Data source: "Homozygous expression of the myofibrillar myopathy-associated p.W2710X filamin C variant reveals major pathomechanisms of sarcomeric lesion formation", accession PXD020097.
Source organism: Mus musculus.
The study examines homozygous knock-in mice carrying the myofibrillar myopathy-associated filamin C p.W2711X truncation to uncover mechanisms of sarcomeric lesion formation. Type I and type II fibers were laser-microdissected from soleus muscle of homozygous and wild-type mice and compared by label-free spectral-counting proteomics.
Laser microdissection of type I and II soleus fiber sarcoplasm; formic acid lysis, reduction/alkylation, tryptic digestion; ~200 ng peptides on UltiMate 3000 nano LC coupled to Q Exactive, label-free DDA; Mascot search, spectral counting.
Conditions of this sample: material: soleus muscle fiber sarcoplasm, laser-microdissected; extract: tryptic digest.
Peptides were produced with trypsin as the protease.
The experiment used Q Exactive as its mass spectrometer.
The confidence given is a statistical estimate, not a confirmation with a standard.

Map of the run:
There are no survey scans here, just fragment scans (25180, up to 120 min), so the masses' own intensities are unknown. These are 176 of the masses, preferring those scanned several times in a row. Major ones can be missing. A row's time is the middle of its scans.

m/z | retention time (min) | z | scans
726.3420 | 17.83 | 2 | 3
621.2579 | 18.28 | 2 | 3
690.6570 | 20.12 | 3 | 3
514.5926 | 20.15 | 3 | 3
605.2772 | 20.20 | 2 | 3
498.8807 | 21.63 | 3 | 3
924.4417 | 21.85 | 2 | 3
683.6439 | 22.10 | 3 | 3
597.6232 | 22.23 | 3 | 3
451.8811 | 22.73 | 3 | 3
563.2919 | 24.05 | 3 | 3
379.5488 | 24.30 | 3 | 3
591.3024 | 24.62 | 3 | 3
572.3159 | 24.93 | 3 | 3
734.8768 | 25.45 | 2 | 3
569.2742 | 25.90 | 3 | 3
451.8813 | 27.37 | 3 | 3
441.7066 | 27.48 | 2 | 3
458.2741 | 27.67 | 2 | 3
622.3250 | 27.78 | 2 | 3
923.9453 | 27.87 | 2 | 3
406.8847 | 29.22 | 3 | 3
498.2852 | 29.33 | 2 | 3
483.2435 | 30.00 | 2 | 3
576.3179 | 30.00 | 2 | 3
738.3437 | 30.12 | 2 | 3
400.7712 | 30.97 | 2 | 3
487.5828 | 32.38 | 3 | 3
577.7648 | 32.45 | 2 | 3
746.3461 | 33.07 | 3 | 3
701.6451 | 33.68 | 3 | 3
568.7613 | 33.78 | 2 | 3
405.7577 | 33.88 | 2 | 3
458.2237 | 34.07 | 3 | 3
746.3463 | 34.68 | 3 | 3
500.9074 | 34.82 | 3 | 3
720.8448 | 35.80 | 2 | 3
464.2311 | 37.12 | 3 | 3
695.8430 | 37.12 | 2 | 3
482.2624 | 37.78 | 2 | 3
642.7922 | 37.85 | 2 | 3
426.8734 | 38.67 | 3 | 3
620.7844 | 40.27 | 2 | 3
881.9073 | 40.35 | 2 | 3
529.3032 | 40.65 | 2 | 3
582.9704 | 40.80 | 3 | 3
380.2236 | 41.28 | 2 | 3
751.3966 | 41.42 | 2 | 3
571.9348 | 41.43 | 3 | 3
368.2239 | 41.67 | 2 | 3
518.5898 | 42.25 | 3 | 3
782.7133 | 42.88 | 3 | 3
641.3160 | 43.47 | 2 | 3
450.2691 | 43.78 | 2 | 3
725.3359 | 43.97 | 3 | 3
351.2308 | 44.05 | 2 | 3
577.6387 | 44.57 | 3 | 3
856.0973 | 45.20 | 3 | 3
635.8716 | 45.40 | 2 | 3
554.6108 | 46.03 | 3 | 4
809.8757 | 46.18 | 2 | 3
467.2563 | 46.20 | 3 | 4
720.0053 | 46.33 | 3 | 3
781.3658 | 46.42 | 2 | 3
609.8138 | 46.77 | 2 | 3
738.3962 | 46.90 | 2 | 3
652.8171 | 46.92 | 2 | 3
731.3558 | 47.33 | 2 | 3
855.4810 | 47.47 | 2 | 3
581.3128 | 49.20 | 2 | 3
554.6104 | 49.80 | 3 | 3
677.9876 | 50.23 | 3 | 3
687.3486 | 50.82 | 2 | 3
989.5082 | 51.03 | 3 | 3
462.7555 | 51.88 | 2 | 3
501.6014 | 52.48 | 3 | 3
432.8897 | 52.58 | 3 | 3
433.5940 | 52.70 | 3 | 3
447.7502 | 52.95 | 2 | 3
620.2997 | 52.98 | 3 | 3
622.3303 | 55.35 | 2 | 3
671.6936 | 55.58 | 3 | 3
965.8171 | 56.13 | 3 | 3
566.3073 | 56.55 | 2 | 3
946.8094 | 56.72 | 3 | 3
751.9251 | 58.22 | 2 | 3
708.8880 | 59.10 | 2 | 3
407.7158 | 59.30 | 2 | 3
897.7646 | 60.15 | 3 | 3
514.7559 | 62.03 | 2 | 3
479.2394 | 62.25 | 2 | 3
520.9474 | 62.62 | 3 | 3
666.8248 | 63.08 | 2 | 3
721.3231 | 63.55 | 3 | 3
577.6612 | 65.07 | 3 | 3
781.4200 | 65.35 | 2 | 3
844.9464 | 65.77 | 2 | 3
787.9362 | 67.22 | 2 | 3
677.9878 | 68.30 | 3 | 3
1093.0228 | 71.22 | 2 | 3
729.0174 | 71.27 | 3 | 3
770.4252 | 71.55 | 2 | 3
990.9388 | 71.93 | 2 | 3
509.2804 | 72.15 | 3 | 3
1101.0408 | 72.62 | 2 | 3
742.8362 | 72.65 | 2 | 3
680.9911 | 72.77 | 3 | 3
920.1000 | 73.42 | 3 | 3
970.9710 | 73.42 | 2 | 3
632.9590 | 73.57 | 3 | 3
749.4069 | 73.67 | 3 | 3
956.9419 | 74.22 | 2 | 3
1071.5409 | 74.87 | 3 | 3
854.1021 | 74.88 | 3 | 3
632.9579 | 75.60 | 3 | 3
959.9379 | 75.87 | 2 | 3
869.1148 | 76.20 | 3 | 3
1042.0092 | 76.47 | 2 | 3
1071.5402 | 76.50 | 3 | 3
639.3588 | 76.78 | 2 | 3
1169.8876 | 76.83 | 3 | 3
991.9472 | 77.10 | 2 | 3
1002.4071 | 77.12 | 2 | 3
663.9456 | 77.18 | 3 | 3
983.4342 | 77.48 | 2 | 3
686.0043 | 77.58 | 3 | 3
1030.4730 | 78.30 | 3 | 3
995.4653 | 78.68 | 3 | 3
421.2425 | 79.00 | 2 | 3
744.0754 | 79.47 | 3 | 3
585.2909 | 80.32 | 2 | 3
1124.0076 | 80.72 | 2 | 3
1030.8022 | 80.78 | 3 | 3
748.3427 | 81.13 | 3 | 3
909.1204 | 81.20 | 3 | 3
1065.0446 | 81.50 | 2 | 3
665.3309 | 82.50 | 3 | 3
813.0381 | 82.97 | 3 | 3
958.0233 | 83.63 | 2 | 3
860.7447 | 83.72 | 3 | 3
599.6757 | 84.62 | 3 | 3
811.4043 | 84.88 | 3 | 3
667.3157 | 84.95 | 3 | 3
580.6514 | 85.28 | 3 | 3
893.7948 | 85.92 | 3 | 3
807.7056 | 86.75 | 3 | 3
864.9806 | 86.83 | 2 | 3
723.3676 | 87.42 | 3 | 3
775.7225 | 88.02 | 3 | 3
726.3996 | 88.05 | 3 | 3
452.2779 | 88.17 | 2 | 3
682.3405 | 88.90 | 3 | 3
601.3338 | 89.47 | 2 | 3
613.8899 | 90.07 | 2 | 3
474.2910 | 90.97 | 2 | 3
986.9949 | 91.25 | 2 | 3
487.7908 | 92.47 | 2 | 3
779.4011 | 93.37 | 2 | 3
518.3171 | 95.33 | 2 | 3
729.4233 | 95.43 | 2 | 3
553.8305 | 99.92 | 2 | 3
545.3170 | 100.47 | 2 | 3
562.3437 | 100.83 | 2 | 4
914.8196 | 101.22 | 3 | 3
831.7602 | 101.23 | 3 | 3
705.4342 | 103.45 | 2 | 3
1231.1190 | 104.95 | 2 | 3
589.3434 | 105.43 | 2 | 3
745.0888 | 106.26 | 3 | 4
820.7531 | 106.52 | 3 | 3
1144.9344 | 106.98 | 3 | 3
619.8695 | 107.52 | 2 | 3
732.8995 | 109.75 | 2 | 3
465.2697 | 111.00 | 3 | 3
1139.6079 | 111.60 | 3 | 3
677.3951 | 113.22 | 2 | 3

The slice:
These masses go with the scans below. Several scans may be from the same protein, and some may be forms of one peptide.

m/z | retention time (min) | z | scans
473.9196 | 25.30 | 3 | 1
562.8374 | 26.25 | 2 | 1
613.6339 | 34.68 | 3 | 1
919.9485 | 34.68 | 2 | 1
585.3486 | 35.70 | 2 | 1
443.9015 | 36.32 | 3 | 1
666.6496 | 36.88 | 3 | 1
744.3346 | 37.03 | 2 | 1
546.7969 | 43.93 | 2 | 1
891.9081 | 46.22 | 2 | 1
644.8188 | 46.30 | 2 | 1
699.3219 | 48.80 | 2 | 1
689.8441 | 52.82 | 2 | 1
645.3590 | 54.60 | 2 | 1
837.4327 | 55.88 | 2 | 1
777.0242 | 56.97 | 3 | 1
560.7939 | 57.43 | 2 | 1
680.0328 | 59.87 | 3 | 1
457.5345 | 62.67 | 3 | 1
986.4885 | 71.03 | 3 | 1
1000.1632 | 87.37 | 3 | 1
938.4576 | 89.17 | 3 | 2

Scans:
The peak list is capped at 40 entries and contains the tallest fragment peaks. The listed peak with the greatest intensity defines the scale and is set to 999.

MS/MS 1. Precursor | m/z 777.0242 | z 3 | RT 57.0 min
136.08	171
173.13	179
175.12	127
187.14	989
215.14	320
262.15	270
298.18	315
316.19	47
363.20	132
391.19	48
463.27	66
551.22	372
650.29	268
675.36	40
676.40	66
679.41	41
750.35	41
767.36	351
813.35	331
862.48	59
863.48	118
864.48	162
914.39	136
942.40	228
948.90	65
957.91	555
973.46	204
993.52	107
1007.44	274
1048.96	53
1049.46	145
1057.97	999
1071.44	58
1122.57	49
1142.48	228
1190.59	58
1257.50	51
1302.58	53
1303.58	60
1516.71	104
Plausible peptides:
1) TLTVSGLREDDAEEYVC[Carbamidomethyl]ESR	99%
Source protein: Obscurin (Obscn, A2AAJ9)
Matched peaks: 175.12 = y1; 262.15 = y2; 391.19 = y3; 551.22 = y4; 650.29 = y5; 813.35 = y6; 942.40 = y7; 1071.44 = y8; 1142.48 = y9; 1257.50 = y10; 914.39 = y15²⁺; 957.91 = y16²⁺; 1007.44 = y17²⁺; 1057.97 = y18²⁺; 215.14 = b2; 316.19 = b3; 1516.71 = b14; 948.90 = y16-H2O²⁺; 1048.96 = y18-H2O²⁺; 1049.46 = y18-NH3²⁺; 298.18 = b3-H2O; 750.35 = b14-NH3²⁺; 187.14 = a2; 136.08 = imm. Y

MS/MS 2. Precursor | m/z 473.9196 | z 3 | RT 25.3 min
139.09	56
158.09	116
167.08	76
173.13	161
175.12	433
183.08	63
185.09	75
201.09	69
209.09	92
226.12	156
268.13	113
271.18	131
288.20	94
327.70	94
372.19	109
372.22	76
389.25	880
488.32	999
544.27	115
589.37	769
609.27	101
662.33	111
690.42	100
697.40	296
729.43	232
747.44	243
Plausible peptides:
1) NKEATEGTTVTLR	99%
Source protein: Obscurin (Obscn, A2AAJ9)
Matched peaks: 175.12 = y1; 288.20 = y2; 389.25 = y3; 488.32 = y4; 589.37 = y5; 690.42 = y6; 747.44 = y7; 372.19 = b3; 544.27 = b5; 158.09 = y1-NH3; 271.18 = y2-NH3; 372.22 = y3-NH3; 729.43 = y7-H2O; 226.12 = b2-NH3; 183.08 = internal EA-H2O; 201.09 = internal EA

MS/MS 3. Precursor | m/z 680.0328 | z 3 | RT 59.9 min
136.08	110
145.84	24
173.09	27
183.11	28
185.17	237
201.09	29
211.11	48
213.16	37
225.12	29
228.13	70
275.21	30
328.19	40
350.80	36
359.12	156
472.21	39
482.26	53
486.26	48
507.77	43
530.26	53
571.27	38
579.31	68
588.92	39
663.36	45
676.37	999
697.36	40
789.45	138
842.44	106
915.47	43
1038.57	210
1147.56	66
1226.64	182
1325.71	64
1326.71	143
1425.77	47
Plausible peptides:
1) VQAESVVVSTPVQEFYKK	90%
Source protein: Obscurin (Obscn, A2AAJ9)
Matched peaks: 275.21 = y2; 842.44 = y6; 1038.57 = y8; 1226.64 = y10; 1325.71 = y11; 663.36 = y11²⁺; 228.13 = b2; 697.36 = y5-NH3; 211.11 = b2-NH3; 136.08 = imm. Y
Probably mixed in: VLDQDIPPSFTK (2+), giving 213.16 = b2; 328.19 = b3; 482.26 = y4; 571.27 = b5; 579.31 = y5; 676.37 = y6; 789.45 = y7; 1147.56 = y10

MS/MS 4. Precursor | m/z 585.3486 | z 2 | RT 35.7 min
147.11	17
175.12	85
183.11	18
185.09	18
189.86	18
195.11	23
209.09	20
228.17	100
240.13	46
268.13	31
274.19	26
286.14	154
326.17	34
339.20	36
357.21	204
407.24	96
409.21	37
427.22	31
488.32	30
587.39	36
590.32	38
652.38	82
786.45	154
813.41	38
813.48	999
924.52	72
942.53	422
Plausible peptides:
1) VKEPEVTIVR	99%
Source protein: Obscurin (Obscn, A2AAJ9)
Matched peaks: 175.12 = y1; 274.19 = y2; 488.32 = y4; 587.39 = y5; 813.48 = y7; 407.24 = y7²⁺; 942.53 = y8; 228.17 = b2; 357.21 = b3; 924.52 = y8-H2O; 339.20 = b3-H2O; 326.17 = internal PEV; 427.22 = internal PEVT

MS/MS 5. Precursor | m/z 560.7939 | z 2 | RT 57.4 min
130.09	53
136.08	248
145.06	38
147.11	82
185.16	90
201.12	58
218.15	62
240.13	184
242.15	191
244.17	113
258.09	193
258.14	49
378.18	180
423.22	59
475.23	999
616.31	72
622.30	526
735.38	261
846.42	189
Plausible peptides:
1) GSLQLFPC[Carbamidomethyl]AK	99%
Source protein: Obscurin (Obscn, A2AAJ9)
Matched peaks: 147.11 = y1; 218.15 = y2; 378.18 = y3; 475.23 = y4; 622.30 = y5; 735.38 = y6; 145.06 = b2; 258.14 = b3; 130.09 = y1-NH3; 201.12 = y2-NH3; 846.42 = y7-NH3; 240.13 = b3-H2O; 242.15 = internal LQ; 258.09 = internal PC[Carbamidomethyl]

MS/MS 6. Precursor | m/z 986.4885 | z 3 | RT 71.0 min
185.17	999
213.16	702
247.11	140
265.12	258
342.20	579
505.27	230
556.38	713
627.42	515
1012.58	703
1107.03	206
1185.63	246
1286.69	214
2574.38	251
Plausible peptides:
1) IVEYLQSYDEITAM[Oxidation]TGDGVNDAPALKK	60%
2) something unlisted	40%
Source protein: Sarcoplasmic/endoplasmic reticulum calcium ATPase 1 (Atp2a1, Q8R429), if the peptide is right
Matched peaks: 556.38 = y5; 627.42 = y6; 1012.58 = y10; 213.16 = b2; 342.20 = b3; 505.27 = b4; 185.17 = a2

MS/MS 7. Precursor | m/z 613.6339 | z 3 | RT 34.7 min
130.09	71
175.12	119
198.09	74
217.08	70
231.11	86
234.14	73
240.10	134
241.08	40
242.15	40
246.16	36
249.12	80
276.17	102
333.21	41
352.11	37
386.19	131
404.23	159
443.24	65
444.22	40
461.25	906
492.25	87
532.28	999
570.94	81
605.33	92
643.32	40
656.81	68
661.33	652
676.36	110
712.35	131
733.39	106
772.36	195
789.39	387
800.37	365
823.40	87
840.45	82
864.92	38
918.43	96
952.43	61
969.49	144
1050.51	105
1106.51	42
Plausible peptides:
1) FKTDLQSTEQEAGGTAR	99%
Source protein: Obscurin (Obscn, A2AAJ9)
Matched peaks: 175.12 = y1; 246.16 = y2; 404.23 = y4; 461.25 = y5; 532.28 = y6; 661.33 = y7; 789.39 = y8; 918.43 = y9; 1106.51 = y11; 276.17 = b2; 492.25 = b4; 605.33 = b5; 733.39 = b6; 1050.51 = b9; 443.24 = y5-H2O; 444.22 = y5-NH3; 643.32 = y7-H2O; 772.36 = y8-NH3; 386.19 = y8-H2O²⁺; 217.08 = internal TD; 242.15 = internal LQ
Probably mixed in: LKGTEDEVEKYSESVK (3+), giving 333.21 = y3; 712.35 = y6; 840.45 = y7; 969.49 = y8

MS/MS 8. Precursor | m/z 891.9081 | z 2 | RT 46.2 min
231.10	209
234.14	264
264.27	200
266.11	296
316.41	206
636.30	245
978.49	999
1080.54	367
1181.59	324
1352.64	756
Plausible peptides:
1) EATEGDTTTLQC[Carbamidomethyl]ELSK	90%
Source protein: Obscurin (Obscn, A2AAJ9)
Matched peaks: 234.14 = y2; 636.30 = y5; 978.49 = y8; 1352.64 = y12; 231.10 = internal TE

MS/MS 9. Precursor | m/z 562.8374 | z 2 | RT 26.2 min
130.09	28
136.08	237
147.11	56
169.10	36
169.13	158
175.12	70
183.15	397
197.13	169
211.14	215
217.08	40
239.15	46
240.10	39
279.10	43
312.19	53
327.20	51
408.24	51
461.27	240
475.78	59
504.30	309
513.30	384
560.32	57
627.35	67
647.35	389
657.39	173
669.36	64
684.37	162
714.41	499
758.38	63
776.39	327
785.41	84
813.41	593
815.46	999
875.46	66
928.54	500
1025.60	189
Plausible peptides:
1) VPLTGPVKE[Carbamidomethyl]K	40%
2) VPLTGPVK[Carbamidomethyl]EK	35%
3) something unlisted	25%
The fragments leave the site open.
Source protein: Sarcoplasmic/endoplasmic reticulum calcium ATPase 1 (Atp2a1, Q8R429), if the peptide is right
Matched peaks (best match): 147.11 = y1; 461.27 = y3; 657.39 = y5; 714.41 = y6; 815.46 = y7; 408.24 = y7²⁺; 928.54 = y8; 1025.60 = y9; 513.30 = y9²⁺; 197.13 = b2; 130.09 = y1-NH3; 504.30 = y9-H2O²⁺; 169.13 = a2; 183.15 = internal PL-CO; 211.14 = internal PL; 312.19 = internal PLT

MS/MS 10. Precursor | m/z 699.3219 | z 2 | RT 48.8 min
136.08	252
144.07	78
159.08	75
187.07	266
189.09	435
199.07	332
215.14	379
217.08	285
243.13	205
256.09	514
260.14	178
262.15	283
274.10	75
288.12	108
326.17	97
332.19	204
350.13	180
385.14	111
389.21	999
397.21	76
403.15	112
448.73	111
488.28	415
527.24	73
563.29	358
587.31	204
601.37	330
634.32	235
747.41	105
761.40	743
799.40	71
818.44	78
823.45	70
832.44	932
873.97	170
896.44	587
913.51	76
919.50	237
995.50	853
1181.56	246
Plausible peptides:
1) DTGEYAC[Carbamidomethyl]LVGGQK	99%
Source protein: Obscurin (Obscn, A2AAJ9)
Matched peaks: 332.19 = y3; 389.21 = y4; 488.28 = y5; 601.37 = y6; 761.40 = y7; 832.44 = y8; 995.50 = y9; 1181.56 = y11; 217.08 = b2; 274.10 = b3; 403.15 = b4; 199.07 = b2-H2O; 256.09 = b3-H2O; 385.14 = b4-H2O; 189.09 = a2; 159.08 = internal TG; 187.07 = internal GE; 288.12 = internal TGE; 350.13 = internal GEY; 136.08 = imm. Y

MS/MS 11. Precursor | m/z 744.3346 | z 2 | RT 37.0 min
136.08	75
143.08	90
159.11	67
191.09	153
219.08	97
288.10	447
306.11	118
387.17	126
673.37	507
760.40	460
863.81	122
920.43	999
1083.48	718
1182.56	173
Plausible peptides:
1) SMSVYC[Carbamidomethyl]SPAK[Formyl]SSR	80%
2) something unlisted	20%
Source protein: Sarcoplasmic/endoplasmic reticulum calcium ATPase 1 (Atp2a1, Q8R429), if the peptide is right
Matched peaks: 673.37 = y6; 760.40 = y7; 920.43 = y8; 1083.48 = y9; 1182.56 = y10; 219.08 = b2; 306.11 = b3; 288.10 = b3-H2O; 387.17 = b4-H2O; 191.09 = a2; 136.08 = imm. Y

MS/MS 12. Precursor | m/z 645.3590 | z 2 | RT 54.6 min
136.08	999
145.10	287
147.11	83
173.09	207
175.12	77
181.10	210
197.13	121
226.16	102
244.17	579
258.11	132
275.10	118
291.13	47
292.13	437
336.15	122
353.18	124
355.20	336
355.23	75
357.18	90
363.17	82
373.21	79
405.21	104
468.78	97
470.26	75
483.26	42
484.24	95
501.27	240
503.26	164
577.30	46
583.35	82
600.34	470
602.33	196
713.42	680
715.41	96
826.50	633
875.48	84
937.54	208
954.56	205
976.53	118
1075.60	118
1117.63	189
Plausible peptides:
1) TAYQLLVQEPK	99%
Source protein: a variant or close relative of Obscurin (Obscn, A2AAJ9)
Matched peaks: 147.11 = y1; 244.17 = y2; 373.21 = y3; 501.27 = y4; 600.34 = y5; 713.42 = y6; 826.50 = y7; 954.56 = y8; 1117.63 = y9; 173.09 = b2; 336.15 = b3; 577.30 = b5; 226.16 = y2-H2O; 355.20 = y3-H2O; 483.26 = y4-H2O; 484.24 = y4-NH3; 937.54 = y8-NH3; 468.78 = y8-H2O²⁺; 145.10 = a2; 258.11 = internal QE; 292.13 = internal YQ; 355.23 = internal QLL; 357.18 = internal VQE; 363.17 = internal AYQ; 405.21 = internal YQL; 470.26 = internal LVQE; 136.08 = imm. Y

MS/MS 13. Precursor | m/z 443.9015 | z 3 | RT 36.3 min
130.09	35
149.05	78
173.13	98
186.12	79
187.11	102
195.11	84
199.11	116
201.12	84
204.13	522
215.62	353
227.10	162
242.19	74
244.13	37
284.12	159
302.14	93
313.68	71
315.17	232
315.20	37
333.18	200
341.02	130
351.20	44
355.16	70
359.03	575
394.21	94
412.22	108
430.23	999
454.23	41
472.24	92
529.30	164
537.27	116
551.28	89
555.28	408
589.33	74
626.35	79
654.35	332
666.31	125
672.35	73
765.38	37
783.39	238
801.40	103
Plausible peptides:
1) ESLKDVEVPEGK	90%
Source protein: Obscurin (Obscn, A2AAJ9)
Matched peaks: 204.13 = y2; 333.18 = y3; 430.23 = y4; 215.62 = y4²⁺; 529.30 = y5; 672.35 = b6; 801.40 = b7; 130.09 = y1-NH3; 186.12 = y2-H2O; 187.11 = y2-NH3; 315.17 = y3-H2O; 412.22 = y4-H2O; 555.28 = b5-H2O; 654.35 = b6-H2O; 783.39 = b7-H2O; 173.13 = internal SL-CO; 199.11 = internal PE-CO; 201.12 = internal SL; 227.10 = internal PE; 242.19 = internal LK; 244.13 = internal KD; 284.12 = internal PEG; 472.24 = internal KDVE

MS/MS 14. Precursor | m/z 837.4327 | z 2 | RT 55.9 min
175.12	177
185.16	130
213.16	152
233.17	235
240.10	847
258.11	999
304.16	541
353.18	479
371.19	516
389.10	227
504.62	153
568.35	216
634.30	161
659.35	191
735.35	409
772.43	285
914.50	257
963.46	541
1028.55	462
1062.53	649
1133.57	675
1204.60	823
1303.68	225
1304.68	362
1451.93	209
Plausible peptides:
1) EQIVAAVEVTEQETK	99%
Source protein: a variant or close relative of Obscurin (Obscn, A2AAJ9)
Matched peaks: 634.30 = y5; 735.35 = y6; 963.46 = y8; 1062.53 = y9; 1133.57 = y10; 1204.60 = y11; 1303.68 = y12; 258.11 = b2; 371.19 = b3; 240.10 = b2-H2O; 353.18 = b3-H2O; 185.16 = internal IV-CO; 213.16 = internal IV

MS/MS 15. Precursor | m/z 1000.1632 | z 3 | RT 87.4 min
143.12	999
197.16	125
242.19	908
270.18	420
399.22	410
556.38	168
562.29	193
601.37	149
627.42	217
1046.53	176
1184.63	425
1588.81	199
Plausible peptides:
1) [Carbamidomethyl]-IVEYLQSYDEITAMTGDGVNDAPALKK	40%
2) something unlisted	60%
Source protein: Sarcoplasmic/endoplasmic reticulum calcium ATPase 1 (Atp2a1, Q8R429), if the peptide is right
Matched peaks: 556.38 = y5; 627.42 = y6; 1184.63 = y12; 1588.81 = y16; 270.18 = b2; 399.22 = b3; 562.29 = b4; 143.12 = a1; 242.19 = a2

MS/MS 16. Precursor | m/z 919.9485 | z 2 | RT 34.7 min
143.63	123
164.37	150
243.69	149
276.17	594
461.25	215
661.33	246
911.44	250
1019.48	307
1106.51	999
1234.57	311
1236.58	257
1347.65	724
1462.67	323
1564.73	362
Same neutral mass as scan 7, in a different charge state and at about the same time. The peaks in common include that scan's b2, y5, y7 and y11.
Plausible peptides:
1) FKTDLQSTEQEAGGTAR	99%
Source protein: Obscurin (Obscn, A2AAJ9)
Matched peaks: 461.25 = y5; 661.33 = y7; 1019.48 = y10; 1106.51 = y11; 1234.57 = y12; 1347.65 = y13; 1462.67 = y14; 276.17 = b2; 911.44 = precursor-NH3²⁺

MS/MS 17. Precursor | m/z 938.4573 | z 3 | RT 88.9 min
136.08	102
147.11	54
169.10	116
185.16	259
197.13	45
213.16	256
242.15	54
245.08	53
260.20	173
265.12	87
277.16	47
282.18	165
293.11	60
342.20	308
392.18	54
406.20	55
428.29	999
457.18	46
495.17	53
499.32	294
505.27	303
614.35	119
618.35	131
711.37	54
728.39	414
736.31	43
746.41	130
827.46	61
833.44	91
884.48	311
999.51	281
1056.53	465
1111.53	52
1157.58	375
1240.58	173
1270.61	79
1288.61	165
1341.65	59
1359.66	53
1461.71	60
Plausible peptides:
1) IVEYLQSYDEITAMTGDGVNDAPALK	99%
Source protein: Sarcoplasmic/endoplasmic reticulum calcium ATPase 1 (Atp2a1, Q8R429)
Matched peaks: 147.11 = y1; 260.20 = y2; 428.29 = y4; 499.32 = y5; 614.35 = y6; 728.39 = y7; 827.46 = y8; 884.48 = y9; 999.51 = y10; 1056.53 = y11; 1157.58 = y12; 1288.61 = y13; 1359.66 = y14; 213.16 = b2; 342.20 = b3; 505.27 = b4; 618.35 = b5; 746.41 = b6; 833.44 = b7; 1111.53 = b9; 1240.58 = b10; 711.37 = y7-NH3; 1270.61 = y13-H2O; 1341.65 = y14-H2O; 185.16 = a2; 169.10 = internal AP; 242.15 = internal LQ; 245.08 = internal DE; 265.12 = internal EY-CO; 277.16 = internal YL; 282.18 = internal PAL; 293.11 = internal EY; 392.18 = internal VEY; 406.20 = internal EYL; 495.17 = internal SYDE; 136.08 = imm. Y

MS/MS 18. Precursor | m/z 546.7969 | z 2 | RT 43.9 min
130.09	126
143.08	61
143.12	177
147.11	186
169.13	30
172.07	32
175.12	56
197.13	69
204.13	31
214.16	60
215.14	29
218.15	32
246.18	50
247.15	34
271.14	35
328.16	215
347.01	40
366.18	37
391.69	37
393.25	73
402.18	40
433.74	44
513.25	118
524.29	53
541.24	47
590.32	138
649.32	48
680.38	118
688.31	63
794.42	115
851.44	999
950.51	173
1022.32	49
Plausible peptides:
1) AAVGNK[Formyl]MFVK	90%
Source protein: Sarcoplasmic/endoplasmic reticulum calcium ATPase 1 (Atp2a1, Q8R429)
Matched peaks: 147.11 = y1; 246.18 = y2; 393.25 = y3; 524.29 = y4; 680.38 = y5; 794.42 = y6; 851.44 = y7; 950.51 = y8; 143.08 = b2; 130.09 = y1-NH3; 214.16 = a3; 172.07 = internal GN; 247.15 = internal FV; 271.14 = internal NK[Formyl]; 328.16 = internal GNK[Formyl]; 402.18 = internal NK[Formyl]M

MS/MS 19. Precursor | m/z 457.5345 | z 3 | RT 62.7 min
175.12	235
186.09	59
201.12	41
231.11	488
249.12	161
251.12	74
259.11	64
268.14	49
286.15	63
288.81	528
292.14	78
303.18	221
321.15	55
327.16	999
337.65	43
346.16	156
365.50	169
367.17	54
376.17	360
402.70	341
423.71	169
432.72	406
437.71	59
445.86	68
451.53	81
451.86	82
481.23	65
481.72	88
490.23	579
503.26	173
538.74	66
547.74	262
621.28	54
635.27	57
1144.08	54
Plausible peptides:
1) EFDDLPLAEQR + a calcium ion in place of two protons (+37.947 Da) (site open)	90%
Source protein: Sarcoplasmic/endoplasmic reticulum calcium ATPase 1 (Atp2a1, Q8R429)
Matched peaks: 175.12 = y1; 303.18 = y2; 376.17 = y6²⁺; 432.72 = y7²⁺; 490.23 = y8²⁺; 327.16 = y8³⁺; 547.74 = y9²⁺; 365.50 = y9³⁺; 621.28 = y10²⁺; 286.15 = y2-NH3; 367.17 = y6-H2O²⁺; 423.71 = y7-H2O²⁺; 481.23 = y8-H2O²⁺; 538.74 = y9-H2O²⁺; 259.11 = b2-H2O; 249.12 = a2; 451.53 = precursor-H2O³⁺; 451.86 = precursor-H2O³⁺ iso1

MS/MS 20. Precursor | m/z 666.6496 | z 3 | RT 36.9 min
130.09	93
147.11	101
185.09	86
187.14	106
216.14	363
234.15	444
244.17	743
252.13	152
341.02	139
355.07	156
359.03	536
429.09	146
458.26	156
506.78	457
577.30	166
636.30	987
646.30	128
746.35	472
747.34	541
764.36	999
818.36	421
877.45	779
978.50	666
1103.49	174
Against scan 8, this peptide measures about 215.13 Da heavier. Recurring here: scan 8's y2, y5 and y8.
Plausible peptides:
1) SKEATEGDTTTLQC[Carbamidomethyl]ELSK	99%
Source protein: Obscurin (Obscn, A2AAJ9)
Matched peaks: 147.11 = y1; 234.15 = y2; 636.30 = y5; 764.36 = y6; 877.45 = y7; 978.50 = y8; 216.14 = b2; 646.30 = b6; 818.36 = b8; 130.09 = y1-NH3; 458.26 = y4-H2O; 746.35 = y6-H2O; 747.34 = y6-NH3; 1103.49 = b11-H2O

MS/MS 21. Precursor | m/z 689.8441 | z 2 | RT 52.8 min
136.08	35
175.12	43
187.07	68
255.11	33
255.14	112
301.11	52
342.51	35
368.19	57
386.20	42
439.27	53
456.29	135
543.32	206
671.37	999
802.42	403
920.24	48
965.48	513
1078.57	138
Plausible peptides:
1) GGGELYMQSPALR	99%
Source protein: Obscurin (Obscn, A2AAJ9)
Matched peaks: 175.12 = y1; 456.29 = y4; 543.32 = y5; 802.42 = y7; 965.48 = y8; 1078.57 = y9; 301.11 = b4; 439.27 = y4-NH3; 187.07 = internal GE; 136.08 = imm. Y

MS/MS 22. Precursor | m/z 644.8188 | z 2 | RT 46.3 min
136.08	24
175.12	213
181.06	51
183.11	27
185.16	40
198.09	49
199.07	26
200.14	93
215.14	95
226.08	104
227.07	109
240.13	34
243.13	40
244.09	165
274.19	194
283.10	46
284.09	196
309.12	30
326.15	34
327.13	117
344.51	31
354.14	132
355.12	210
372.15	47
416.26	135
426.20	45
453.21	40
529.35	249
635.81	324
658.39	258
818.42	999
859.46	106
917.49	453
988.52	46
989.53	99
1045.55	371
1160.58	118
Plausible peptides:
1) QDGAVC[Carbamidomethyl]ELQIR	99%
Source protein: Obscurin (Obscn, A2AAJ9)
Matched peaks: 175.12 = y1; 416.26 = y3; 529.35 = y4; 658.39 = y5; 818.42 = y6; 917.49 = y7; 988.52 = y8; 1045.55 = y9; 1160.58 = y10; 244.09 = b2; 372.15 = b4; 226.08 = b2-H2O; 227.07 = b2-NH3; 283.10 = b3-H2O; 284.09 = b3-NH3; 354.14 = b4-H2O; 355.12 = b4-NH3; 453.21 = b5-H2O; 635.81 = precursor-H2O²⁺; 215.14 = internal EL-CO; 243.13 = internal EL

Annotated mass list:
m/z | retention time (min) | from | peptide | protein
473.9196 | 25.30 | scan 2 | NKEATEGTTVTLR | Obscn
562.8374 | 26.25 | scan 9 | VPLTGPVKE[Carbamidomethyl]K (only a guess) | Atp2a1, if the peptide is right
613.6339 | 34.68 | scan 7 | FKTDLQSTEQEAGGTAR | Obscn
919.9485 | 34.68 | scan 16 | FKTDLQSTEQEAGGTAR | Obscn
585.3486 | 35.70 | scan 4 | VKEPEVTIVR | Obscn
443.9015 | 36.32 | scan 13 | ESLKDVEVPEGK | Obscn
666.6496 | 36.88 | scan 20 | SKEATEGDTTTLQC[Carbamidomethyl]ELSK | Obscn
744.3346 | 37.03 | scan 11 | SMSVYC[Carbamidomethyl]SPAK[Formyl]SSR (uncertain) | Atp2a1, if the peptide is right
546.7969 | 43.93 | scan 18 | AAVGNK[Formyl]MFVK | Atp2a1
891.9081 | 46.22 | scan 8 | EATEGDTTTLQC[Carbamidomethyl]ELSK | Obscn
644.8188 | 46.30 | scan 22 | QDGAVC[Carbamidomethyl]ELQIR | Obscn
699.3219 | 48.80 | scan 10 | DTGEYAC[Carbamidomethyl]LVGGQK | Obscn
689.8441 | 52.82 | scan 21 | GGGELYMQSPALR | Obscn
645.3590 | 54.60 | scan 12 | TAYQLLVQEPK | a variant or close relative of Obscn
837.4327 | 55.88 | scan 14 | EQIVAAVEVTEQETK | a variant or close relative of Obscn
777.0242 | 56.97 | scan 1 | TLTVSGLREDDAEEYVC[Carbamidomethyl]ESR | Obscn
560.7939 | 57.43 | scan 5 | GSLQLFPC[Carbamidomethyl]AK | Obscn
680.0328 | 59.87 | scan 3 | VQAESVVVSTPVQEFYKK | Obscn
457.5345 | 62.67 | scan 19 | EFDDLPLAEQR with a calcium ion in place of two protons (+37.947 Da); the site is not settled | Atp2a1
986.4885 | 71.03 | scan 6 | IVEYLQSYDEITAM[Oxidation]TGDGVNDAPALKK (uncertain) | Atp2a1, if the peptide is right
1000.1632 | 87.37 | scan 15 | [Carbamidomethyl]-IVEYLQSYDEITAMTGDGVNDAPALKK (only a guess) | Atp2a1, if the peptide is right
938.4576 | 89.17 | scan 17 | IVEYLQSYDEITAMTGDGVNDAPALK | Atp2a1

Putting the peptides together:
- Scans 1, 2, 3, 4, 5, 7, 8, 10, 12, 13, 14, 16, 20, 21 and 22: 14 peptides of Obscurin (Obscn, A2AAJ9) or of its close relatives.
- Scans 17, 18 and 19: 3 peptides of Sarcoplasmic/endoplasmic reticulum calcium ATPase 1 (Atp2a1, Q8R429). These scans cover residues 506-515, 657-667 and 687-712 of its 994 residues. Scans 6, 9, 11 and 15 may belong here too.